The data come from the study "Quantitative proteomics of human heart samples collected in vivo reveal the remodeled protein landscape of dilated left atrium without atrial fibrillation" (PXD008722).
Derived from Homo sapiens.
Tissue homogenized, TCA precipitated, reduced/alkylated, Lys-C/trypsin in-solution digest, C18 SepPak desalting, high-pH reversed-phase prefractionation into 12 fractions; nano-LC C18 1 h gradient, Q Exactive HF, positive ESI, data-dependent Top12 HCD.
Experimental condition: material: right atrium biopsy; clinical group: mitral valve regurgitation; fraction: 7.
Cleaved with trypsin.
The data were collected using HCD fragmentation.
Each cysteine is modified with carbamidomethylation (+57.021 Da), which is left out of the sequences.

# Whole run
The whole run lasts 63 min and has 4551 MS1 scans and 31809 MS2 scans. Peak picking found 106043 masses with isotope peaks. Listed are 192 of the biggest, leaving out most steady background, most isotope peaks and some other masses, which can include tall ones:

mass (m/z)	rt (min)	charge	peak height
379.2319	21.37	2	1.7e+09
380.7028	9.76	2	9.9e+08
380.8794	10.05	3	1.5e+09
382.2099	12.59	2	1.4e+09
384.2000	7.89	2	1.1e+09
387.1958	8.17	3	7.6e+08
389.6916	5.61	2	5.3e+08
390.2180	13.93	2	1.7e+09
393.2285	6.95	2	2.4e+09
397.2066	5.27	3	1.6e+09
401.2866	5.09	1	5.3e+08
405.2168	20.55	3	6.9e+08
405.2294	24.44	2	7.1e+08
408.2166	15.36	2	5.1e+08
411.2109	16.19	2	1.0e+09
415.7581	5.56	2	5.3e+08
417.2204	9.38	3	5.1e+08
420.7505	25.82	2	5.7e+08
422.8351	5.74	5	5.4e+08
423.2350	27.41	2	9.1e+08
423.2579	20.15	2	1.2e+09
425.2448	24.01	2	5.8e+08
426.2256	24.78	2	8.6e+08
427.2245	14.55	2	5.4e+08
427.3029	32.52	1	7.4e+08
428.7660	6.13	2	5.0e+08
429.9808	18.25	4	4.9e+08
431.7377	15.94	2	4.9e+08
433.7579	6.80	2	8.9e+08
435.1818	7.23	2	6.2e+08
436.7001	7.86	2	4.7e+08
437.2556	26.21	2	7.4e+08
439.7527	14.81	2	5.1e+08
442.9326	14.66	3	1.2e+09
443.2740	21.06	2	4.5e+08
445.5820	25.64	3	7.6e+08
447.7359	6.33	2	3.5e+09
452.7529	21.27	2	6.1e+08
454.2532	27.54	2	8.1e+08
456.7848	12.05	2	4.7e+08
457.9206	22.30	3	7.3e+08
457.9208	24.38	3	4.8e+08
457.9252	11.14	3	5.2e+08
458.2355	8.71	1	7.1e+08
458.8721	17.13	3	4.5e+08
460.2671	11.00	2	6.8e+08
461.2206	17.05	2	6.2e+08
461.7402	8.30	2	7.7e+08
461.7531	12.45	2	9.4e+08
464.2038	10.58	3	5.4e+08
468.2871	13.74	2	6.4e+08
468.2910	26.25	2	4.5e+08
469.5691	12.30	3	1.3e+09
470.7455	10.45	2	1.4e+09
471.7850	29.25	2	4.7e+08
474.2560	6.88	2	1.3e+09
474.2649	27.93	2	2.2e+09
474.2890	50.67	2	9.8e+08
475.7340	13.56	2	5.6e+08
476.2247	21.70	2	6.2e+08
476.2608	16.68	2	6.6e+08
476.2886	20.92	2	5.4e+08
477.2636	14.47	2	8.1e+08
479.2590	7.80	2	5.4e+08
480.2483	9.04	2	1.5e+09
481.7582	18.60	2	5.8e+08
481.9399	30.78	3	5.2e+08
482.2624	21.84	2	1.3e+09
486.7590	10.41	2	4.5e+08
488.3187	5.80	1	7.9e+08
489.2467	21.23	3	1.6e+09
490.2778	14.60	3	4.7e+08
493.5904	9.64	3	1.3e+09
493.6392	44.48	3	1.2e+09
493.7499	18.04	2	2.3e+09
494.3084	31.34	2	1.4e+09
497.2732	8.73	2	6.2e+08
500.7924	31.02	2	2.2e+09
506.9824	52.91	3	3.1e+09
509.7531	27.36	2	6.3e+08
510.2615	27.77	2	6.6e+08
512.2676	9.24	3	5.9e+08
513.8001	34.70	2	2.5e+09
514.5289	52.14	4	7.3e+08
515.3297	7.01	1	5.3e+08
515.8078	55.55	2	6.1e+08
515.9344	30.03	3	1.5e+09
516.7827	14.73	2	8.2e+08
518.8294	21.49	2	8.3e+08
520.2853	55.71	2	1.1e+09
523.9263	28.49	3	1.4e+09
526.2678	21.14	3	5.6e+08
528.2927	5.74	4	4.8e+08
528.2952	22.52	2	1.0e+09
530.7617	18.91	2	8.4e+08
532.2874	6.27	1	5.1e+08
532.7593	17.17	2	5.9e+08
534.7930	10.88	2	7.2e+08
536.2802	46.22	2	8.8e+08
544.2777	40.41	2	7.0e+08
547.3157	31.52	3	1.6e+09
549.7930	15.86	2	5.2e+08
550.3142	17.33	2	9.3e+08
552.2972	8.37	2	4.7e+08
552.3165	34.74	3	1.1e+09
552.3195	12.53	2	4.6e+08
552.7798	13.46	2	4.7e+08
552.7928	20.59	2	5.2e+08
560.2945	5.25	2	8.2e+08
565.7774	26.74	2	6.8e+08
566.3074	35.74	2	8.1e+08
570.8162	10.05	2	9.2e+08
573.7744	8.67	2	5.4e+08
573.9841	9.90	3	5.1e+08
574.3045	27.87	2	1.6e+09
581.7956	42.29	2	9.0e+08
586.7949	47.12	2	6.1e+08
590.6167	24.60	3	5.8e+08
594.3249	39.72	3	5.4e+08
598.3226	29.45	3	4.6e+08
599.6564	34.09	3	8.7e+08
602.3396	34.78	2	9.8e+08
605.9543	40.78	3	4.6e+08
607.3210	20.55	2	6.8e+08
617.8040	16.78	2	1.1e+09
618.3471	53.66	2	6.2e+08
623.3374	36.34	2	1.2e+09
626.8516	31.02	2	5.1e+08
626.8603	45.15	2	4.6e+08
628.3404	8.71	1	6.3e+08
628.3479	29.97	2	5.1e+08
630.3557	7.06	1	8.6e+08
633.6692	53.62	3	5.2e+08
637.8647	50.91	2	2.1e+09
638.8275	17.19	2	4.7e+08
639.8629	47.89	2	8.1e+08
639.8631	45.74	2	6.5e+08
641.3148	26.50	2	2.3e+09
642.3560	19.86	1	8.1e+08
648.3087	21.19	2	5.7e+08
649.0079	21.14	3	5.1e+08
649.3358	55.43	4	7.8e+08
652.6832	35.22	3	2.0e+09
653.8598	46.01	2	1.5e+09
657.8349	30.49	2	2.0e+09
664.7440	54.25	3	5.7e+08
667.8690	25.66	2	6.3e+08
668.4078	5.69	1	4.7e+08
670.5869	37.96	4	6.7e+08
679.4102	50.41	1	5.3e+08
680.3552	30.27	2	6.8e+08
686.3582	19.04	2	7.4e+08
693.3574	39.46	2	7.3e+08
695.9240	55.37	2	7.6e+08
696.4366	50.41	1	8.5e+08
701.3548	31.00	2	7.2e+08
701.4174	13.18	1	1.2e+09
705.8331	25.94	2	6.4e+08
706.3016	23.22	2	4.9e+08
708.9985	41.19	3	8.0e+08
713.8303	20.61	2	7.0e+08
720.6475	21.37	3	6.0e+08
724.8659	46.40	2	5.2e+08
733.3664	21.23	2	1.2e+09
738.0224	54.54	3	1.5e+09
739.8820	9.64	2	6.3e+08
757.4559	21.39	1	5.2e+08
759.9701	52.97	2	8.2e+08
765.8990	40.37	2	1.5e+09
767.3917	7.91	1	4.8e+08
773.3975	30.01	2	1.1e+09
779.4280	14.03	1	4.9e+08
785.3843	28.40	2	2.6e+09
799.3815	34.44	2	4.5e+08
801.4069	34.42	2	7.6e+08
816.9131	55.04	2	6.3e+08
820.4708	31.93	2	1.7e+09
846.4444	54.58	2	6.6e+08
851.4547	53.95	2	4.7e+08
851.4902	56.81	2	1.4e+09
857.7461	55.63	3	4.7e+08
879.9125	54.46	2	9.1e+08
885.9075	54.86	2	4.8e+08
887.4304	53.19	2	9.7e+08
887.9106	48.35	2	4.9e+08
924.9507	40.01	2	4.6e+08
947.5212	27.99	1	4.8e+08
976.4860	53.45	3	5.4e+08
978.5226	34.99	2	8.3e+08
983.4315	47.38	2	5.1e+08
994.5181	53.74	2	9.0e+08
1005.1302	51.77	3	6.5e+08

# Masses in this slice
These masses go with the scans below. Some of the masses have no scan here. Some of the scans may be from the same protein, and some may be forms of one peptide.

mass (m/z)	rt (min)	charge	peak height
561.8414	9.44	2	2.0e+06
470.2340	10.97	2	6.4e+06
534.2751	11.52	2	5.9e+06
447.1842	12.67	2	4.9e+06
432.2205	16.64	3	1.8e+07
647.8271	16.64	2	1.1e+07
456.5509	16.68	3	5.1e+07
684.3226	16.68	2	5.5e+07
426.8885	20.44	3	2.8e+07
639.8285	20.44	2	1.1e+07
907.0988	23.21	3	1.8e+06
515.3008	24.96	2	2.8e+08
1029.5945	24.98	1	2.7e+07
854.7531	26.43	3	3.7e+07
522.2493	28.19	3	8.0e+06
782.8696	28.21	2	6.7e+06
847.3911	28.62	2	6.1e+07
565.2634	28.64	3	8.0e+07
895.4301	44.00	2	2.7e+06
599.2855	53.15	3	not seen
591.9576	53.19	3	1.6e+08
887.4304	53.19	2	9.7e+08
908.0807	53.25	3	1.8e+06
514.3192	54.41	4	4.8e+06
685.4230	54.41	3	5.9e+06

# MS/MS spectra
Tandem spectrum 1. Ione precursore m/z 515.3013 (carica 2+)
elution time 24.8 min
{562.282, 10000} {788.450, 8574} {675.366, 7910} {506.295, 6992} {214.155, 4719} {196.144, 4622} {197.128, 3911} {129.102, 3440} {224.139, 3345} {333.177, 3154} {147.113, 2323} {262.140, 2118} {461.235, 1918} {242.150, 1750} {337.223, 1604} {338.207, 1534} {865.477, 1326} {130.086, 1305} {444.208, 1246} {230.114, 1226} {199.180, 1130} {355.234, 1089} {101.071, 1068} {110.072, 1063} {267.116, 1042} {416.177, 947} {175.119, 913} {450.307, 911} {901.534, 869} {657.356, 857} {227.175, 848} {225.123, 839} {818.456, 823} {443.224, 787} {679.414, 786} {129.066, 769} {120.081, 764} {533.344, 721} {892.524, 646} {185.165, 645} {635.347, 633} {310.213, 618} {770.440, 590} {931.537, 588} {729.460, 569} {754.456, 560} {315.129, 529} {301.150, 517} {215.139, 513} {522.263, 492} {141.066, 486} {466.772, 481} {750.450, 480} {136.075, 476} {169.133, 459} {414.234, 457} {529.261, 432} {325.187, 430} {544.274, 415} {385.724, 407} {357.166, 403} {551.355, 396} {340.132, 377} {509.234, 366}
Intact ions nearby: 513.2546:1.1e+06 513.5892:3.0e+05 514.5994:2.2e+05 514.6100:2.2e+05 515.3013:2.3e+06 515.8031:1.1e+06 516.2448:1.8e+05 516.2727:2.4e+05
Rank 1: QLLLTQADK
Confidence in the match: 99%
Protein: Myosin regulatory light chain 2, atrial isoform (MYL7, Q01449)
Matched peaks: 101.07 is a1; 129.10 is y1-H2O; 130.09 is y1-NH3; 147.11 is y1; 197.13 is internal-LT-H2O; 199.18 is internal-LL-CO; 214.16 is a2; 215.14 is internal-LT; 224.14 is b2-H2O; 225.12 is b2-NH3; 227.18 is internal-LL; 230.11 is internal-TQ; 242.15 is b2; 262.14 is y2; 301.15 is internal-TQA; 315.13 is internal-QAD; 333.18 is y3; 337.22 is b3-H2O; 338.21 is b3-NH3; 355.23 is b3; 385.72 is y7-H2O++; 414.23 is internal-LTQA; 416.18 is internal-TQAD; 443.22 is y4-H2O; 444.21 is y4-NH3; 450.31 is b4-H2O; 461.24 is y4; 506.30 is prec-H2O++; 544.27 is y5-H2O; 551.36 is b5-H2O; 562.28 is y5; 657.36 is y6-H2O; 675.37 is y6; 679.41 is b6-H2O; 750.45 is b7-H2O; 770.44 is y7-H2O; 788.45 is y7; 865.48 is b8-H2O; 901.53 is y8

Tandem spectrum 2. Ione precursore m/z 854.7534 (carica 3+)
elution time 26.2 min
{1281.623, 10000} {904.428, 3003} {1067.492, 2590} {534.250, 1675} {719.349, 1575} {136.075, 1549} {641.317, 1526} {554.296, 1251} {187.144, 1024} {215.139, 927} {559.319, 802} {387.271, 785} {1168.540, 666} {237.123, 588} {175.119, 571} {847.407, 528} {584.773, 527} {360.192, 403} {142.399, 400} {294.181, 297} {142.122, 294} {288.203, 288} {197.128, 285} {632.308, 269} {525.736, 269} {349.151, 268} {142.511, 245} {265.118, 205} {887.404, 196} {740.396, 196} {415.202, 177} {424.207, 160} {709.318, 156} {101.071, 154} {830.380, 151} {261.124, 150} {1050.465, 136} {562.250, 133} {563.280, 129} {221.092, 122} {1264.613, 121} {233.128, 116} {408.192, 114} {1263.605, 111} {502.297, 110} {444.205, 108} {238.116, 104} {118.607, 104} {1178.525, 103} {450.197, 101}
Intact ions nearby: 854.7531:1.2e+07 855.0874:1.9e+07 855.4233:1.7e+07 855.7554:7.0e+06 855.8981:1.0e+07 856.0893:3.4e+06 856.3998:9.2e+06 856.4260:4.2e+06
Rank 1: NADVIAGFEDGVIVEQGSHSELM(ox)K isolated at M+1
Confidence in the match: 55%
Other candidates: QNRICGFLDIEEHENSGKFLR, 10%; other, 35%
Protein: Phosphatidylcholine translocator ABCB4 (ABCB4, P21439), if the peptide is right
Matched peaks for the leading candidate: 101.07 is imm. Q; 415.20 is y7-H2O++; 424.21 is y7++; 444.21 is y8-NH3++; 830.38 is y7-NH3; 847.41 is y7; 887.40 is y8-NH3; 904.43 is y8

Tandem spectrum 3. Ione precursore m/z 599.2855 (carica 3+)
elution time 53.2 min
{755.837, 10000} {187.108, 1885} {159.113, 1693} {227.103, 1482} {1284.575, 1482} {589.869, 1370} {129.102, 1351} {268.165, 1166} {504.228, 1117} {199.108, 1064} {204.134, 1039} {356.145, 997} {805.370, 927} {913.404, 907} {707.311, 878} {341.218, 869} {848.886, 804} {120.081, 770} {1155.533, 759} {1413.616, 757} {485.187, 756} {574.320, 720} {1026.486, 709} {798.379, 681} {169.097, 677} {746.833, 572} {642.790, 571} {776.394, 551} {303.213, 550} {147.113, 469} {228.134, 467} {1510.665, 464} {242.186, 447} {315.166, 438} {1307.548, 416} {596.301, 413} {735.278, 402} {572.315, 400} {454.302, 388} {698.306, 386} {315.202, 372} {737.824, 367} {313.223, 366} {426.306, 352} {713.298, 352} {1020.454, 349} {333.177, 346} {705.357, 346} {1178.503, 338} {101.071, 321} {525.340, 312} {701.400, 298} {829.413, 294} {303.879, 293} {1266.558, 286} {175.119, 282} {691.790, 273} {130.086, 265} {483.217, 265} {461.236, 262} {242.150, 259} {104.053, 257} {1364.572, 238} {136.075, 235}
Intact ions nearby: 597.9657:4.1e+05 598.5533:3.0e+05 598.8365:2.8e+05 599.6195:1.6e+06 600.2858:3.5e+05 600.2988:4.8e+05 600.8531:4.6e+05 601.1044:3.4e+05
Rank 1: unknown

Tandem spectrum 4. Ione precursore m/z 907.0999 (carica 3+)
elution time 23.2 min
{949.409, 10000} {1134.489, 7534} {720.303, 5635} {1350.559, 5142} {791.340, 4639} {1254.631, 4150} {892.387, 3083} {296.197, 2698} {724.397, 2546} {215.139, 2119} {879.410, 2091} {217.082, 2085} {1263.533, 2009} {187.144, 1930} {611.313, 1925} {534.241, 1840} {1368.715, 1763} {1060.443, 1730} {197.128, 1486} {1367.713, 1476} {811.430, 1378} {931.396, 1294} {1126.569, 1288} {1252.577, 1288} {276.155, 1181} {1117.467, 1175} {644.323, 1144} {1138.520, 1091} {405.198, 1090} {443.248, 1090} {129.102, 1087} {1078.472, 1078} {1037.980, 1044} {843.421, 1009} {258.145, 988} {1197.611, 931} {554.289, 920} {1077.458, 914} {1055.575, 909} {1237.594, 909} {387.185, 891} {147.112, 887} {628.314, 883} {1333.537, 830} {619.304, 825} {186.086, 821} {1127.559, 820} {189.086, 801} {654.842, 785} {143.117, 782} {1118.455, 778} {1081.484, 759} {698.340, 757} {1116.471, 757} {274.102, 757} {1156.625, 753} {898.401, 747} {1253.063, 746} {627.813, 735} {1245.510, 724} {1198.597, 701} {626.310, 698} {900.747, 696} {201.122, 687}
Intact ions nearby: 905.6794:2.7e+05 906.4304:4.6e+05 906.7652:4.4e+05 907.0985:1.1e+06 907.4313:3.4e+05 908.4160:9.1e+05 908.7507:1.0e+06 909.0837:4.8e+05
Rank 1: unknown

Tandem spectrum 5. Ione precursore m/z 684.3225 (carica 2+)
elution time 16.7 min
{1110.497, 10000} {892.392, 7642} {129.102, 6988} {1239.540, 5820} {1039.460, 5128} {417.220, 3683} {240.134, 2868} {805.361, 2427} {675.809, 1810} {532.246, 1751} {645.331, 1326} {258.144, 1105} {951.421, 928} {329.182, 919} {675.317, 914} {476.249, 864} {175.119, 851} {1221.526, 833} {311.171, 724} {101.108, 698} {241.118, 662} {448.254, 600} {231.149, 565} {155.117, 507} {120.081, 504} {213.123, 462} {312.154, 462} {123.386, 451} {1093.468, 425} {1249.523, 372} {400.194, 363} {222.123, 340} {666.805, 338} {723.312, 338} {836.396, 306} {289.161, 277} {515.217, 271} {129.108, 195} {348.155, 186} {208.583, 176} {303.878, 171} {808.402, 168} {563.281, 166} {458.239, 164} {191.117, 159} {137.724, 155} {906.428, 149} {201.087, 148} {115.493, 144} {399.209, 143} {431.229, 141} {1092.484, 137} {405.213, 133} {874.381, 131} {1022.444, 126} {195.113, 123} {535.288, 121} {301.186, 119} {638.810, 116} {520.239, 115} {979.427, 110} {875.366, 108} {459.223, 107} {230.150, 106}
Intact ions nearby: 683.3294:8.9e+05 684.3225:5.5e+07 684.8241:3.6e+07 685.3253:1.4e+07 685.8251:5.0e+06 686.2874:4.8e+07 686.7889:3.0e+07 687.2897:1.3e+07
Rank 1: KEAFSCIDQNR
Confidence in the match: 99%
Protein: Myosin regulatory light chain 2, atrial isoform (MYL7, Q01449)
Matched peaks: 101.11 is a1; 120.08 is imm. F; 175.12 is y1; 201.09 is internal-EA; 230.15 is a2; 240.13 is b2-H2O; 241.12 is b2-NH3; 258.14 is b2; 289.16 is y2; 301.19 is a3; 311.17 is b3-H2O; 312.15 is b3-NH3; 329.18 is b3; 348.16 is internal-EAF; 399.21 is y3-H2O; 400.19 is y3-NH3; 417.22 is y3; 448.25 is a4; 458.24 is b4-H2O; 459.22 is b4-NH3; 476.25 is b4; 515.22 is y4-NH3; 520.24 is y8++; 532.25 is y4; 535.29 is a5; 563.28 is b5; 645.33 is y5; 675.32 is prec-H2O++; 675.81 is prec-NH3++; 723.31 is b6; 805.36 is y6; 808.40 is a7; 836.40 is b7; 874.38 is y7-H2O; 875.37 is y7-NH3; 892.39 is y7; 951.42 is b8; 1039.46 is y8; 1092.48 is y9-H2O; 1093.47 is y9-NH3; 1110.50 is y9; 1221.53 is y10-H2O; 1239.54 is y10

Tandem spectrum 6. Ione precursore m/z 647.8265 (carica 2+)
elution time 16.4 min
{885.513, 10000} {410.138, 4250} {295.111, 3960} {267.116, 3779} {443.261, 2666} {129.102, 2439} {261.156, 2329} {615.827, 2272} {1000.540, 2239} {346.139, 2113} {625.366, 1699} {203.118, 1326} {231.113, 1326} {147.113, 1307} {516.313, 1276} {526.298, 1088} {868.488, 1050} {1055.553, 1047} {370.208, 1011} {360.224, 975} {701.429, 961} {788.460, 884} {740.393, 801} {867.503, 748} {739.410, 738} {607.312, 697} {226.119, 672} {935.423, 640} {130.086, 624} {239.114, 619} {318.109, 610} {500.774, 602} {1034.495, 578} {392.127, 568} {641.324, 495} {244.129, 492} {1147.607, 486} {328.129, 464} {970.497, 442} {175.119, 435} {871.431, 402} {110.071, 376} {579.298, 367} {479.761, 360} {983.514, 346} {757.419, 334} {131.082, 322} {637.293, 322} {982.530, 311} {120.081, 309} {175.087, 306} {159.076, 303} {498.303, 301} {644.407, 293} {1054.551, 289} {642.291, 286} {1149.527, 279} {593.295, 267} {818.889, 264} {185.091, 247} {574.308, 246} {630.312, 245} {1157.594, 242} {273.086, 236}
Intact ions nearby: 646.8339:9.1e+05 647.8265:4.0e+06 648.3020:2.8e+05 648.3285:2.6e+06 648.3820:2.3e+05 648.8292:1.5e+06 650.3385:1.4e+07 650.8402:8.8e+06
Rank 1: M(ox)FDPSGKGVVNK
Confidence in the match: 99%
Protein: Myosin regulatory light chain 2, atrial isoform (MYL7, Q01449)
Matched peaks: 120.08 is imm. F; 129.10 is y1-H2O; 130.09 is y1-NH3; 147.11 is y1; 185.09 is internal-PS; 231.11 is b2-CH4SO; 244.13 is y2-NH3; 261.16 is y2; 267.12 is a2; 295.11 is b2; 346.14 is b3-CH4SO; 360.22 is y3; 370.21 is internal-PSGK; 392.13 is b3-H2O; 410.14 is b3; 443.26 is y9++; 500.77 is y10++; 516.31 is y5; 526.30 is internal-PSGKGV; 574.31 is y11++; 615.83 is prec-CH4SO++; 644.41 is y6; 701.43 is y7; 788.46 is y8; 867.50 is y9-H2O; 868.49 is y9-NH3; 871.43 is b9-CH4SO; 885.51 is y9; 935.42 is b9; 970.50 is b10-CH4SO; 982.53 is y10-H2O; 983.51 is y10-NH3; 1000.54 is y10; 1034.50 is b10; 1147.61 is y11

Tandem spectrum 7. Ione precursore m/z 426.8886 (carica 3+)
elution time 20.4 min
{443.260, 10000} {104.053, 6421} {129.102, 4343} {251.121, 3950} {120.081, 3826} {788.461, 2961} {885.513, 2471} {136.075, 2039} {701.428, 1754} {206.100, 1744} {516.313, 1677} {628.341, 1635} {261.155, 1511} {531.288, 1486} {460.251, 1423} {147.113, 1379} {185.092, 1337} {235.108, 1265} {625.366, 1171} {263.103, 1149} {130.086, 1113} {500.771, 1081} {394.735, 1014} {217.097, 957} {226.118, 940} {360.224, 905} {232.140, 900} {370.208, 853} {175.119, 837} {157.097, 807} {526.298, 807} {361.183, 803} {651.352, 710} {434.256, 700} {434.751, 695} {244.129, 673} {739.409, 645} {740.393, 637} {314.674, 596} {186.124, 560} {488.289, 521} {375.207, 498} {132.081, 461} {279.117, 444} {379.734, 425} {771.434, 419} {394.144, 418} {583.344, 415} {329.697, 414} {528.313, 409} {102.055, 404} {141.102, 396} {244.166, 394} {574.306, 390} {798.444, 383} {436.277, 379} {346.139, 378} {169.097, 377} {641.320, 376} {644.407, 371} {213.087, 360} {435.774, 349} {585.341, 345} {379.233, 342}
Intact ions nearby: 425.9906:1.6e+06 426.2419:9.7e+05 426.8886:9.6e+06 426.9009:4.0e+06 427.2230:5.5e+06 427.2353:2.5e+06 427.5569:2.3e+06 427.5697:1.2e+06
Compared with scan 6, this peptide measures about 15.99 Da lighter. Shared peaks include that scan's y5, y6, y7, y8, y9, y9++, y10++ and y11++. Shifted by that mass: scan 6's b2 to 279.12, b3 to 394.14.
Rank 1: MFDPSGKGVVNK
Confidence in the match: 99%
Protein: Myosin regulatory light chain 2, atrial isoform (MYL7, Q01449)
Matched peaks: 104.05 is imm. M; 120.08 is imm. F; 129.10 is y1-H2O; 130.09 is y1-NH3; 147.11 is y1; 157.10 is internal-GV; 185.09 is internal-PS; 186.12 is internal-GK; 213.09 is internal-DP; 235.11 is internal-FD-CO; 244.13 is y2-NH3; 251.12 is a2; 261.16 is y2; 263.10 is internal-FD; 279.12 is b2; 360.22 is y3; 370.21 is internal-PSGK; 394.14 is b3; 394.74 is y8++; 434.26 is y9-H2O++; 434.75 is y9-NH3++; 443.26 is y9++; 500.77 is y10++; 516.31 is y5; 526.30 is internal-PSGKGV; 574.31 is y11++; 644.41 is y6; 701.43 is y7; 771.43 is y8-NH3; 788.46 is y8; 885.51 is y9

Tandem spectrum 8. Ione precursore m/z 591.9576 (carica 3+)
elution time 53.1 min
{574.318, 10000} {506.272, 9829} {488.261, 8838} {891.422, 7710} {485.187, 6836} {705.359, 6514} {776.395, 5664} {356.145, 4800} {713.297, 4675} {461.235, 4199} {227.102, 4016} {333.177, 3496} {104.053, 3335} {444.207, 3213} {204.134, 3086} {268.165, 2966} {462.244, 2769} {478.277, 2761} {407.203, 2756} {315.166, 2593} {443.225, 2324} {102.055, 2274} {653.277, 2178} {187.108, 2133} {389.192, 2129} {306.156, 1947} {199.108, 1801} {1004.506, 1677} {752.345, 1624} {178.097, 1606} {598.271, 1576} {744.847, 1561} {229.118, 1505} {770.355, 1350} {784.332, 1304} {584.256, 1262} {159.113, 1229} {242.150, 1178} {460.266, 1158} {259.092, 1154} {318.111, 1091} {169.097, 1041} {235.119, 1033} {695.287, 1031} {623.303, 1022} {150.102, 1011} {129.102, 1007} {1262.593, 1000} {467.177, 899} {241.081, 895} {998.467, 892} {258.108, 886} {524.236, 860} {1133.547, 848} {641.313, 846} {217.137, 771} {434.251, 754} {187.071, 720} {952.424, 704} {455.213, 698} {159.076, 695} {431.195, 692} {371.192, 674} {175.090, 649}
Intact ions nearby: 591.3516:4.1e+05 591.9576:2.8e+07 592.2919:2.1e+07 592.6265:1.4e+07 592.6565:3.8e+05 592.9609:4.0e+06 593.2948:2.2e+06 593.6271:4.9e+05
Rank 1: VSVPEEELDAMLQEGK
Confidence in the match: 99%
Protein: Myosin regulatory light chain 2, atrial isoform (MYL7, Q01449)
Matched peaks: 102.06 is imm. E; 104.05 is imm. M; 129.10 is y1-H2O; 159.08 is internal-DA-CO; 159.11 is a2; 169.10 is b2-H2O; 187.07 is internal-DA; 187.11 is b2; 199.11 is internal-PE-CO; 204.13 is y2; 227.10 is internal-PE; 229.12 is internal-LD; 241.08 is internal-EE-H2O; 242.15 is internal-LQ; 258.11 is internal-QE; 259.09 is internal-EE; 268.17 is b3-H2O; 315.17 is y3-H2O; 318.11 is internal-DAM; 333.18 is y3; 356.15 is internal-PEE; 371.19 is internal-LQE; 431.20 is internal-LDAM; 443.23 is y4-H2O; 444.21 is y4-NH3; 455.21 is internal-VPEE; 461.24 is y4; 485.19 is internal-PEEE; 574.32 is y5; 598.27 is internal-PEEEL; 623.30 is b6-H2O; 641.31 is b6; 705.36 is y6; 713.30 is internal-PEEELD; 744.85 is y13++; 752.35 is b7-H2O; 770.36 is b7; 776.40 is y7; 891.42 is y8; 998.47 is b9; 1004.51 is y9; 1133.55 is y10; 1262.59 is y11

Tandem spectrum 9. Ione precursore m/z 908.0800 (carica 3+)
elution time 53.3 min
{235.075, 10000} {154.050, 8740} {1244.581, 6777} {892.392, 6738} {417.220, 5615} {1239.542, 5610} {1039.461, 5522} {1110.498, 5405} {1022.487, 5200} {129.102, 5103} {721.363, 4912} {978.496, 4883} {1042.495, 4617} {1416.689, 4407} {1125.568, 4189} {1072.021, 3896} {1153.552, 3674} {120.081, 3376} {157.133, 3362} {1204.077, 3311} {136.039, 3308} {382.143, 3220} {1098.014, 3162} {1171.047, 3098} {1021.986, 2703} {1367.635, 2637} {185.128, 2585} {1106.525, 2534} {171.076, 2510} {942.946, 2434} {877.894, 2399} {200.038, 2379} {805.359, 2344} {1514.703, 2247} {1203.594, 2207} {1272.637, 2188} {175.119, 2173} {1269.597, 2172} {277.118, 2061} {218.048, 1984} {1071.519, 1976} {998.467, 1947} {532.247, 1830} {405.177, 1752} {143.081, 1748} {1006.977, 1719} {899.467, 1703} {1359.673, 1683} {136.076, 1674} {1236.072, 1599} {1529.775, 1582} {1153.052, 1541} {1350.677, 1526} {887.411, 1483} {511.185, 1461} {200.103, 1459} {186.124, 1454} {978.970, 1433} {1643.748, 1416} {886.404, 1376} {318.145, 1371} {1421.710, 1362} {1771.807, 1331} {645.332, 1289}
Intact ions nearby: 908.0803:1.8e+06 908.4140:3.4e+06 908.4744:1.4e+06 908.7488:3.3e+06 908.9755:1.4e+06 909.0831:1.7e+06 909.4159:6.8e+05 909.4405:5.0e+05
Against scan 5, the neutral mass is about 1354.59 Da heavier. Shared peaks include scan 5's y3, y4, y5, y6, y7, y8, y9 and y10. Moved by the same mass: that scan's y2 to 1643.75 (y13 here).
Rank 1: SM(ox)FEQAQIQEFKEAFSCIDQNR
Confidence in the match: 99%
Protein: Myosin regulatory light chain 2, atrial isoform (MYL7, Q01449)
Matched peaks: 120.08 is imm. F; 171.08 is b2-CH4SO; 175.12 is y1; 200.10 is internal-QA; 235.08 is b2; 277.12 is internal-FE; 318.15 is b3-CH4SO; 382.14 is b3; 405.18 is internal-FEQ; 417.22 is y3; 511.19 is b4; 532.25 is y4; 645.33 is y5; 805.36 is y6; 877.89 is y14-NH3++; 886.40 is y14++; 892.39 is y7; 942.95 is y15++; 998.47 is y16-NH3++; 1006.98 is y16++; 1039.46 is y8; 1042.50 is y17++; 1098.01 is y18-NH3++; 1106.53 is y18++; 1110.50 is y9; 1171.05 is y19++; 1236.07 is y20-NH3++; 1239.54 is y10; 1244.58 is y20++; 1367.64 is y11; 1514.70 is y12; 1643.75 is y13; 1771.81 is y14

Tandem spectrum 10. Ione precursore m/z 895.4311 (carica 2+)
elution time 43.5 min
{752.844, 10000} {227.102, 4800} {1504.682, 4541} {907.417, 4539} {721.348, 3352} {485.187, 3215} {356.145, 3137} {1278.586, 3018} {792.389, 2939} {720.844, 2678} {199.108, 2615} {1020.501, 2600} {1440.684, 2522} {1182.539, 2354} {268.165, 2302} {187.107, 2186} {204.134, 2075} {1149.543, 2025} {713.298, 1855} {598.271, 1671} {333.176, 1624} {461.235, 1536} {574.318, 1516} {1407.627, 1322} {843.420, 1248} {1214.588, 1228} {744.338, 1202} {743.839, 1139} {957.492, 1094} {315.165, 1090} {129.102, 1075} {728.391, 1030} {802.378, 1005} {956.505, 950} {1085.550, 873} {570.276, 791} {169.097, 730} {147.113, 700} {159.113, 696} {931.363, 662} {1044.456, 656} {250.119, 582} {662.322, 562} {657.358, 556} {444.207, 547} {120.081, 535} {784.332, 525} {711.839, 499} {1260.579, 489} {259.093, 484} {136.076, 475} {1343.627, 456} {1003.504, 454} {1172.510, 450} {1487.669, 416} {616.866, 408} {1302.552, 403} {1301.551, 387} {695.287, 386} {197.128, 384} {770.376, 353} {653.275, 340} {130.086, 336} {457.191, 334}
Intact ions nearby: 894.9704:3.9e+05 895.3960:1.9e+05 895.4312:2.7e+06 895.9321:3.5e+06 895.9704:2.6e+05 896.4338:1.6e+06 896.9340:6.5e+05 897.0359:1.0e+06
Relative to scan 8, the neutral mass is about 16.00 Da heavier. Shared peaks include scan 8's b2, y2, y3, y4 and y5. Moved by the same mass: scan 8's y6 to 721.35, y7 to 792.39, y8 to 907.42, y9 to 1020.50, y10 to 1149.54.
Rank 1: VSVPEEELDAM(ox)LQEGK
Confidence in the match: 99%
Protein: Myosin regulatory light chain 2, atrial isoform (MYL7, Q01449)
Matched peaks: 129.10 is y1-H2O; 130.09 is y1-NH3; 147.11 is y1; 159.11 is a2; 169.10 is b2-H2O; 187.11 is b2; 197.13 is internal-VP; 199.11 is internal-PE-CO; 204.13 is y2; 227.10 is internal-PE; 259.09 is internal-EE; 268.17 is b3-H2O; 315.17 is y3-H2O; 333.18 is y3; 356.15 is internal-PEE; 444.21 is y4-NH3; 461.24 is y4; 485.19 is internal-PEEE; 574.32 is y5; 598.27 is internal-PEEEL; 657.36 is y6-CH4SO; 713.30 is internal-PEEELD; 720.84 is y13-CH4SO++; 721.35 is y6; 728.39 is y7-CH4SO; 743.84 is y13-H2O++; 744.34 is y13-NH3++; 752.84 is y13++; 770.38 is y14-CH4SO++; 792.39 is y7; 802.38 is y14++; 843.42 is y8-CH4SO; 907.42 is y8; 956.51 is y9-CH4SO; 1020.50 is y9; 1085.55 is y10-CH4SO; 1149.54 is y10; 1214.59 is y11-CH4SO; 1260.58 is y11-H2O; 1278.59 is y11; 1343.63 is y12-CH4SO; 1407.63 is y12; 1440.68 is y13-CH4SO; 1504.68 is y13

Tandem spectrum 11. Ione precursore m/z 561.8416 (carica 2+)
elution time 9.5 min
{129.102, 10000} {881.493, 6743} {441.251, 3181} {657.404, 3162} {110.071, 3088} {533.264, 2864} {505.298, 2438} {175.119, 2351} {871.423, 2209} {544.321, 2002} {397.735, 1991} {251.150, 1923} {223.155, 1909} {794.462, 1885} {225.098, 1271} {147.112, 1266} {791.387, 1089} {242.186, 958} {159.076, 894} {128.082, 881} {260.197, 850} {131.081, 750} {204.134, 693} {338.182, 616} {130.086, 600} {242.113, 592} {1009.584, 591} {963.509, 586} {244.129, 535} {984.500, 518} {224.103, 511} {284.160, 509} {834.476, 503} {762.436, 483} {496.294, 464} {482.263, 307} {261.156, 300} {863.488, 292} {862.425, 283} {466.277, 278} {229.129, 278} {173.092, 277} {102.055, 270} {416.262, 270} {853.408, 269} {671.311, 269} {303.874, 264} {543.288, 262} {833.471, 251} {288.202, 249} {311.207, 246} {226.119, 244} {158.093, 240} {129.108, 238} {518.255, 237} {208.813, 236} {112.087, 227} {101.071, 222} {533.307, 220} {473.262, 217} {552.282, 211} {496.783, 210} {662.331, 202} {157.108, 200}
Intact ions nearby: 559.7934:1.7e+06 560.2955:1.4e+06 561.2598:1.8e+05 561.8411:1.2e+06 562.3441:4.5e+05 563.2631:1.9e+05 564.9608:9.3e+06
Rank 1: IKSHIQQLR
Confidence in the match: 99%
Protein: UDP-glucose:glycoprotein glucosyltransferase 1 (UGGT1, Q9NYU2)
Matched peaks: 101.07 is imm. Q; 110.07 is imm. H; 112.09 is imm. R-NH3; 157.11 is y1-H2O; 158.09 is y1-NH3; 175.12 is y1; 223.16 is internal-HI-CO; 225.10 is internal-SH; 242.19 is b2; 251.15 is internal-HI; 288.20 is y2; 311.21 is b3-H2O; 338.18 is internal-SHI; 397.74 is y6++; 416.26 is y3; 441.25 is y7++; 466.28 is b4; 496.29 is y8-H2O++; 496.78 is y8-NH3++; 505.30 is y8++; 544.32 is y4; 657.40 is y5; 794.46 is y6; 863.49 is y7-H2O; 881.49 is y7; 1009.58 is y8

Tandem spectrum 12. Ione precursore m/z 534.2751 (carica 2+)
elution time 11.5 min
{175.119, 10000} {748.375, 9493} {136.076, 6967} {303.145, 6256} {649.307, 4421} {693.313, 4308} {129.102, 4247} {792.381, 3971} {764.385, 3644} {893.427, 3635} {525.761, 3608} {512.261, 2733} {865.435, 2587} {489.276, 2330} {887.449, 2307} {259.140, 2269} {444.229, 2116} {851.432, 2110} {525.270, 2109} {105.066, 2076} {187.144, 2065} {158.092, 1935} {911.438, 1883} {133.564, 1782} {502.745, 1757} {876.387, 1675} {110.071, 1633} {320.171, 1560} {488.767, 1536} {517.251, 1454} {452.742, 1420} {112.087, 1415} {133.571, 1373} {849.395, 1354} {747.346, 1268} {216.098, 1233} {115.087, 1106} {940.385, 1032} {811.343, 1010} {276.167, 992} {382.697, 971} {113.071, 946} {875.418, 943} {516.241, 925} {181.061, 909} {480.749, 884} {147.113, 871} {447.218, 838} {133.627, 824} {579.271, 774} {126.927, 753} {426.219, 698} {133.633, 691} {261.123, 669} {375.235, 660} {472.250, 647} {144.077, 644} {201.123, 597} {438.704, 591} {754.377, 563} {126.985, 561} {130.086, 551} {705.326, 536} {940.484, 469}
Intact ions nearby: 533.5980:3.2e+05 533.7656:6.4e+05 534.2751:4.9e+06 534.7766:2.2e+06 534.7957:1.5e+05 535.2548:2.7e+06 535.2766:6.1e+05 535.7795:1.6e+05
Rank 1: YRVCNVTR
Confidence in the match: 99%
Protein: Protein argonaute-4 (AGO4, Q9HCK5) (or a close relative)
Matched peaks: 112.09 is imm. R-NH3; 136.08 is imm. Y; 158.09 is y1-NH3; 175.12 is y1; 201.12 is internal-VT; 259.14 is y2-NH3; 276.17 is y2; 303.15 is b2-NH3; 320.17 is b2; 375.24 is y3; 438.70 is b7-NH3++; 444.23 is y7-NH3++; 447.22 is b7++; 452.74 is y7++; 472.25 is y4-NH3; 489.28 is y4; 525.27 is prec-H2O++; 525.76 is prec-NH3++; 579.27 is b4; 649.31 is y5; 693.31 is b5; 748.38 is y6; 764.39 is a6; 792.38 is b6; 865.44 is a7; 875.42 is b7-H2O; 887.45 is y7-NH3; 893.43 is b7

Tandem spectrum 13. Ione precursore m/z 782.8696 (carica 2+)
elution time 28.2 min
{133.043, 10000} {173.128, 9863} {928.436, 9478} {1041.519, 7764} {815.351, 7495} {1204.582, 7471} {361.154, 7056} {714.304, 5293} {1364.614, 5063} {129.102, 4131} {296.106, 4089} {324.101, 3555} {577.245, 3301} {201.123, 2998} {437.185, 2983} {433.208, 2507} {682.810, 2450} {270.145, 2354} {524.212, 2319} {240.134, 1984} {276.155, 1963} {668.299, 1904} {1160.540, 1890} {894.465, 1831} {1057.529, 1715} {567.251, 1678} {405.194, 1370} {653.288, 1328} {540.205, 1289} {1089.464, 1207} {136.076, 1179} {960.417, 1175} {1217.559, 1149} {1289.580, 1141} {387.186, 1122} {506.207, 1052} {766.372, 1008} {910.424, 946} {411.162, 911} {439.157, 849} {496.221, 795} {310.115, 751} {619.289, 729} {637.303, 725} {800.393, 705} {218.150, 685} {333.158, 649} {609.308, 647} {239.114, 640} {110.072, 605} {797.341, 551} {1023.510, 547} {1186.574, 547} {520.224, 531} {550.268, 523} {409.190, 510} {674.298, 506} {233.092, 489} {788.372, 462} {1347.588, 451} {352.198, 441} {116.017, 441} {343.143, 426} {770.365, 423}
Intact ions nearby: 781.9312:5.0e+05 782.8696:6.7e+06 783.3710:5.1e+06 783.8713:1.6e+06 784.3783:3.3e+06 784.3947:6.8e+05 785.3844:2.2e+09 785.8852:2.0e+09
Rank 1: SLCYIITHGDEKE
Confidence in the match: 99%
Protein: Myosin regulatory light chain 2, atrial isoform (MYL7, Q01449)
Matched peaks: 110.07 is imm. H; 133.04 is imm. C(cam); 136.08 is imm. Y; 173.13 is a2; 201.12 is b2; 239.11 is internal-TH; 276.16 is y2; 296.11 is internal-CY-CO; 310.12 is internal-HGD; 324.10 is internal-CY; 333.16 is a3; 343.14 is b3-H2O; 352.20 is internal-ITH; 361.15 is b3; 387.19 is y3-H2O; 405.19 is y3; 411.16 is internal-THGD; 437.19 is internal-LCY; 439.16 is internal-HGDE; 496.22 is a4; 506.21 is b4-H2O; 520.22 is y4; 524.21 is b4; 550.27 is internal-LCYI; 577.25 is y5; 609.31 is a5; 619.29 is b5-H2O; 637.30 is b5; 674.30 is y11-NH3++; 682.81 is y11++; 714.30 is y6; 797.34 is y7-H2O; 815.35 is y7; 910.42 is y8-H2O; 928.44 is y8; 1023.51 is y9-H2O; 1041.52 is y9; 1160.54 is b10; 1186.57 is y10-H2O; 1204.58 is y10; 1289.58 is b11; 1347.59 is y11-NH3; 1364.61 is y11

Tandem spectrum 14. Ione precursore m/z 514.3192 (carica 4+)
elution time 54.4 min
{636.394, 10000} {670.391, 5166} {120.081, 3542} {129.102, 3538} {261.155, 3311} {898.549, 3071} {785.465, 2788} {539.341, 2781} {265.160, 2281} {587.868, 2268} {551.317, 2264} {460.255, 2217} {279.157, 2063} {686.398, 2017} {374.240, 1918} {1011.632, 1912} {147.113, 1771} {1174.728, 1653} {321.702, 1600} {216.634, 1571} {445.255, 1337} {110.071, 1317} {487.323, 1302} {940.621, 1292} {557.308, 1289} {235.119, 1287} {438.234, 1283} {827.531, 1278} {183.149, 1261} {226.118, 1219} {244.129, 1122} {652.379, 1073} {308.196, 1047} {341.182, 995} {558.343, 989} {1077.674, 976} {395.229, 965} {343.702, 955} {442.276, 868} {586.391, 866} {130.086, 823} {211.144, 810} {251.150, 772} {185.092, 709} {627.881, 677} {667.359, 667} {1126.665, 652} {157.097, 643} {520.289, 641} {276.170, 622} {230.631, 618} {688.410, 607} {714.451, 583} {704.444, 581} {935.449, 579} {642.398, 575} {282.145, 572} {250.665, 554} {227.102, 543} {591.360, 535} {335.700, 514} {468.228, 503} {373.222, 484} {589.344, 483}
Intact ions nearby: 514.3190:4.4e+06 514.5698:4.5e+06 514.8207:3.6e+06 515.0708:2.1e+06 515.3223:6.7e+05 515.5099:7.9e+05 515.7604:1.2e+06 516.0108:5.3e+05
Rank 1: FKSPPILPPHLLQVILNK
Confidence in the match: 99%
Protein: 5'-AMP-activated protein kinase subunit beta-2 (PRKAB2, O43741)
Matched peaks: 110.07 is imm. H; 120.08 is imm. F; 129.10 is y1-H2O; 130.09 is y1-NH3; 147.11 is y1; 157.10 is internal-SP-CO; 183.15 is internal-PI-CO; 185.09 is internal-SP; 211.14 is internal-PI; 230.63 is b4++; 235.12 is internal-PH; 244.13 is y2-NH3; 251.15 is internal-HL; 261.16 is y2; 276.17 is b2; 279.16 is b5++; 282.15 is internal-SPP; 308.20 is internal-PPI; 335.70 is b6++; 374.24 is y3; 395.23 is internal-SPPI; 445.26 is internal-LPPH; 460.26 is b4; 487.32 is y4; 539.34 is y9++; 557.31 is b5; 558.34 is internal-PPHLL; 586.39 is y5; 587.87 is y10++; 589.34 is internal-PHLLQ; 627.88 is y11-NH3++; 636.39 is y11++; 642.40 is a6; 652.38 is b6-H2O; 670.39 is b6; 686.40 is internal-PPHLLQ; 688.41 is internal-PHLLQV; 714.45 is y6; 827.53 is y7; 940.62 is y8; 1077.67 is y9; 1174.73 is y10

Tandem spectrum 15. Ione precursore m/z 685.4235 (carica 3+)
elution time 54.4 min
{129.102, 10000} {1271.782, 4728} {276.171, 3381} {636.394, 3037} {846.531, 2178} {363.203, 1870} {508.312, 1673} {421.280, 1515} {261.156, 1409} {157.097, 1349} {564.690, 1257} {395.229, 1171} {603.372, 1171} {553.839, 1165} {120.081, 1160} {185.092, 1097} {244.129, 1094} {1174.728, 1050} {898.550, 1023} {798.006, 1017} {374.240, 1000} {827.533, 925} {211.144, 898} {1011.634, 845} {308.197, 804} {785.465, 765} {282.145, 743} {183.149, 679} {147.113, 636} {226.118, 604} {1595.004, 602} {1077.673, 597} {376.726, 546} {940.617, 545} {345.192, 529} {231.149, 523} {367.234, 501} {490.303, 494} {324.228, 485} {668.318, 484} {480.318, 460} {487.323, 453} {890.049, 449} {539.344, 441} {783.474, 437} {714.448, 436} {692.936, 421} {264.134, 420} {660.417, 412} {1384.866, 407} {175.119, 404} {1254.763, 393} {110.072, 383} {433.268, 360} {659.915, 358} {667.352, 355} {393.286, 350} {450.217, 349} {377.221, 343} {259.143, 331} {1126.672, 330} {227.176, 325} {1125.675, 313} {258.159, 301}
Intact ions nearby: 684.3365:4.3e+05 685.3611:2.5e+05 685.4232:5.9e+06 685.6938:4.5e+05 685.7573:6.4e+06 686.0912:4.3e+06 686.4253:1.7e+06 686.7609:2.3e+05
The same neutral mass as scan 14, in a different charge state and at about the same time. The peaks in common include scan 14's y4, y6, y7, y8, y9, y9++, y10 and y11++.
Rank 1: FKSPPILPPHLLQVILNK
Confidence in the match: 99%
Protein: 5'-AMP-activated protein kinase subunit beta-2 (PRKAB2, O43741)
Matched peaks: 110.07 is imm. H; 120.08 is imm. F; 129.10 is y1-H2O; 147.11 is y1; 157.10 is internal-SP-CO; 183.15 is internal-PI-CO; 185.09 is internal-SP; 211.14 is internal-PI; 227.18 is internal-IL; 244.13 is y2-NH3; 258.16 is b2-H2O; 259.14 is b2-NH3; 261.16 is y2; 264.13 is internal-SPP-H2O; 276.17 is b2; 282.15 is internal-SPP; 308.20 is internal-PPI; 324.23 is internal-PIL; 345.19 is b3-H2O; 363.20 is b3; 374.24 is y3; 395.23 is internal-SPPI; 421.28 is internal-PPIL; 487.32 is y4; 539.34 is y9++; 564.69 is y15+++; 636.39 is y11++; 692.94 is y12++; 714.45 is y6; 783.47 is b7; 798.01 is y14++; 827.53 is y7; 846.53 is y15++; 890.05 is y16++; 940.62 is y8; 1077.67 is y9; 1174.73 is y10; 1254.76 is y11-NH3; 1271.78 is y11; 1384.87 is y12; 1595.00 is y14

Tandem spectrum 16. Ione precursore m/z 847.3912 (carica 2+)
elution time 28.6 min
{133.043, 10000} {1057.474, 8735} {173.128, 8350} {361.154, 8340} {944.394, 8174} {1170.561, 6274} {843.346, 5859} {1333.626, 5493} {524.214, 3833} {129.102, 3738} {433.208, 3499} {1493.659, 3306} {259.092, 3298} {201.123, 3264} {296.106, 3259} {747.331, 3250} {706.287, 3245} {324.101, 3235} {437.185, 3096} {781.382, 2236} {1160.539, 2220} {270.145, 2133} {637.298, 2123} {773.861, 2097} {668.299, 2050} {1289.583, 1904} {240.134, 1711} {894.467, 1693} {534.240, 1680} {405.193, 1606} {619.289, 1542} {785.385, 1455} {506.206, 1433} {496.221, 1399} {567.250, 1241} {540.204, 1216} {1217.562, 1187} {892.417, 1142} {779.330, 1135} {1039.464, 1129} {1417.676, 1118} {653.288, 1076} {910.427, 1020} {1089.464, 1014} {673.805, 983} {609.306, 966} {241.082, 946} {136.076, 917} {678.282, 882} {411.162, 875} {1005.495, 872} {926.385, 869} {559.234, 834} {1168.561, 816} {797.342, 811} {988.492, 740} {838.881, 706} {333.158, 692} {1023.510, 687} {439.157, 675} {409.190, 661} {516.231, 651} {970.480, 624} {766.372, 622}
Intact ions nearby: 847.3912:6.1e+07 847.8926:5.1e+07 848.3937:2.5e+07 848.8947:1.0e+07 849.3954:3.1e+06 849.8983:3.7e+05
Compared with scan 13, this peptide measures about 129.04 Da heavier. Shared peaks include scan 13's b2, b3, b4, b5, b10 and b11. Moved by the same mass: that scan's y2 to 405.19 (y3 here), y3 to 534.24 (y4 here), y5 to 706.29 (y6 here), y6 to 843.35 (y7 here), y7 to 944.39 (y8 here).
Rank 1: SLCYIITHGDEKEE
Confidence in the match: 99%
Protein: Myosin regulatory light chain 2, atrial isoform (MYL7, Q01449)
Matched peaks: 133.04 is imm. C(cam); 136.08 is imm. Y; 173.13 is a2; 201.12 is b2; 259.09 is y2-H2O; 296.11 is internal-CY-CO; 324.10 is internal-CY; 333.16 is a3; 361.15 is b3; 405.19 is y3; 411.16 is internal-THGD; 437.19 is internal-LCY; 439.16 is internal-HGDE; 496.22 is a4; 506.21 is b4-H2O; 516.23 is y4-H2O; 524.21 is b4; 534.24 is y4; 609.31 is a5; 619.29 is b5-H2O; 637.30 is b5; 706.29 is y6; 747.33 is y12++; 773.86 is b13++; 838.88 is prec-NH3++; 843.35 is y7; 926.39 is y8-H2O; 944.39 is y8; 970.48 is b8-H2O; 988.49 is b8; 1039.46 is y9-H2O; 1057.47 is y9; 1160.54 is b10; 1170.56 is y10; 1289.58 is b11; 1333.63 is y11; 1417.68 is b12; 1493.66 is y12

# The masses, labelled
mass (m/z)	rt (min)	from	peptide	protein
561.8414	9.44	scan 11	IKSHIQQLR	UGGT1
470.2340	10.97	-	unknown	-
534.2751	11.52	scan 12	YRVCNVTR	AGO4 (or a close relative)
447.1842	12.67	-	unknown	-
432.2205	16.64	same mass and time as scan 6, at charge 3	M(ox)FDPSGKGVVNK	MYL7
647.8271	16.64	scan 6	M(ox)FDPSGKGVVNK	MYL7
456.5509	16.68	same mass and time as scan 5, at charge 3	KEAFSCIDQNR	MYL7
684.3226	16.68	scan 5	KEAFSCIDQNR	MYL7
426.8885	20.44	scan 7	MFDPSGKGVVNK	MYL7
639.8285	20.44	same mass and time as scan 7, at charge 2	MFDPSGKGVVNK	MYL7
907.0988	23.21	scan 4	unknown	-
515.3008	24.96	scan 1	QLLLTQADK	MYL7
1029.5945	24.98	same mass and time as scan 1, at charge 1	QLLLTQADK	MYL7
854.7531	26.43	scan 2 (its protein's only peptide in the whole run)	NADVIAGFEDGVIVEQGSHSELM(ox)K isolated at M+1 (uncertain)	ABCB4, if the peptide is right (rests on one peptide)
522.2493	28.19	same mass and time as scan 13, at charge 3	SLCYIITHGDEKE	MYL7
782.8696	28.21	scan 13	SLCYIITHGDEKE	MYL7
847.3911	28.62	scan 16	SLCYIITHGDEKEE	MYL7
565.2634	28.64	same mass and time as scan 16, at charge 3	SLCYIITHGDEKEE	MYL7
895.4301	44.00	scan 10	VSVPEEELDAM(ox)LQEGK	MYL7
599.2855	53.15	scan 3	unknown	-
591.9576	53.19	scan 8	VSVPEEELDAMLQEGK	MYL7
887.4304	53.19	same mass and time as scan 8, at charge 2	VSVPEEELDAMLQEGK	MYL7
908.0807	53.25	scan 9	SM(ox)FEQAQIQEFKEAFSCIDQNR	MYL7
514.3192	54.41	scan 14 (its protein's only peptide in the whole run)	FKSPPILPPHLLQVILNK	PRKAB2 (rests on one peptide)
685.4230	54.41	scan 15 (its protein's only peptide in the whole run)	FKSPPILPPHLLQVILNK	PRKAB2 (rests on one peptide)

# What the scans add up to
- Scans 1, 5, 6, 7, 8, 9, 10, 13 and 16: 7 peptides of Myosin regulatory light chain 2, atrial isoform (MYL7, Q01449). These scans cover residues 27-48, 67-82, 113-124, 129-137 and 162-175 of its 175 residues.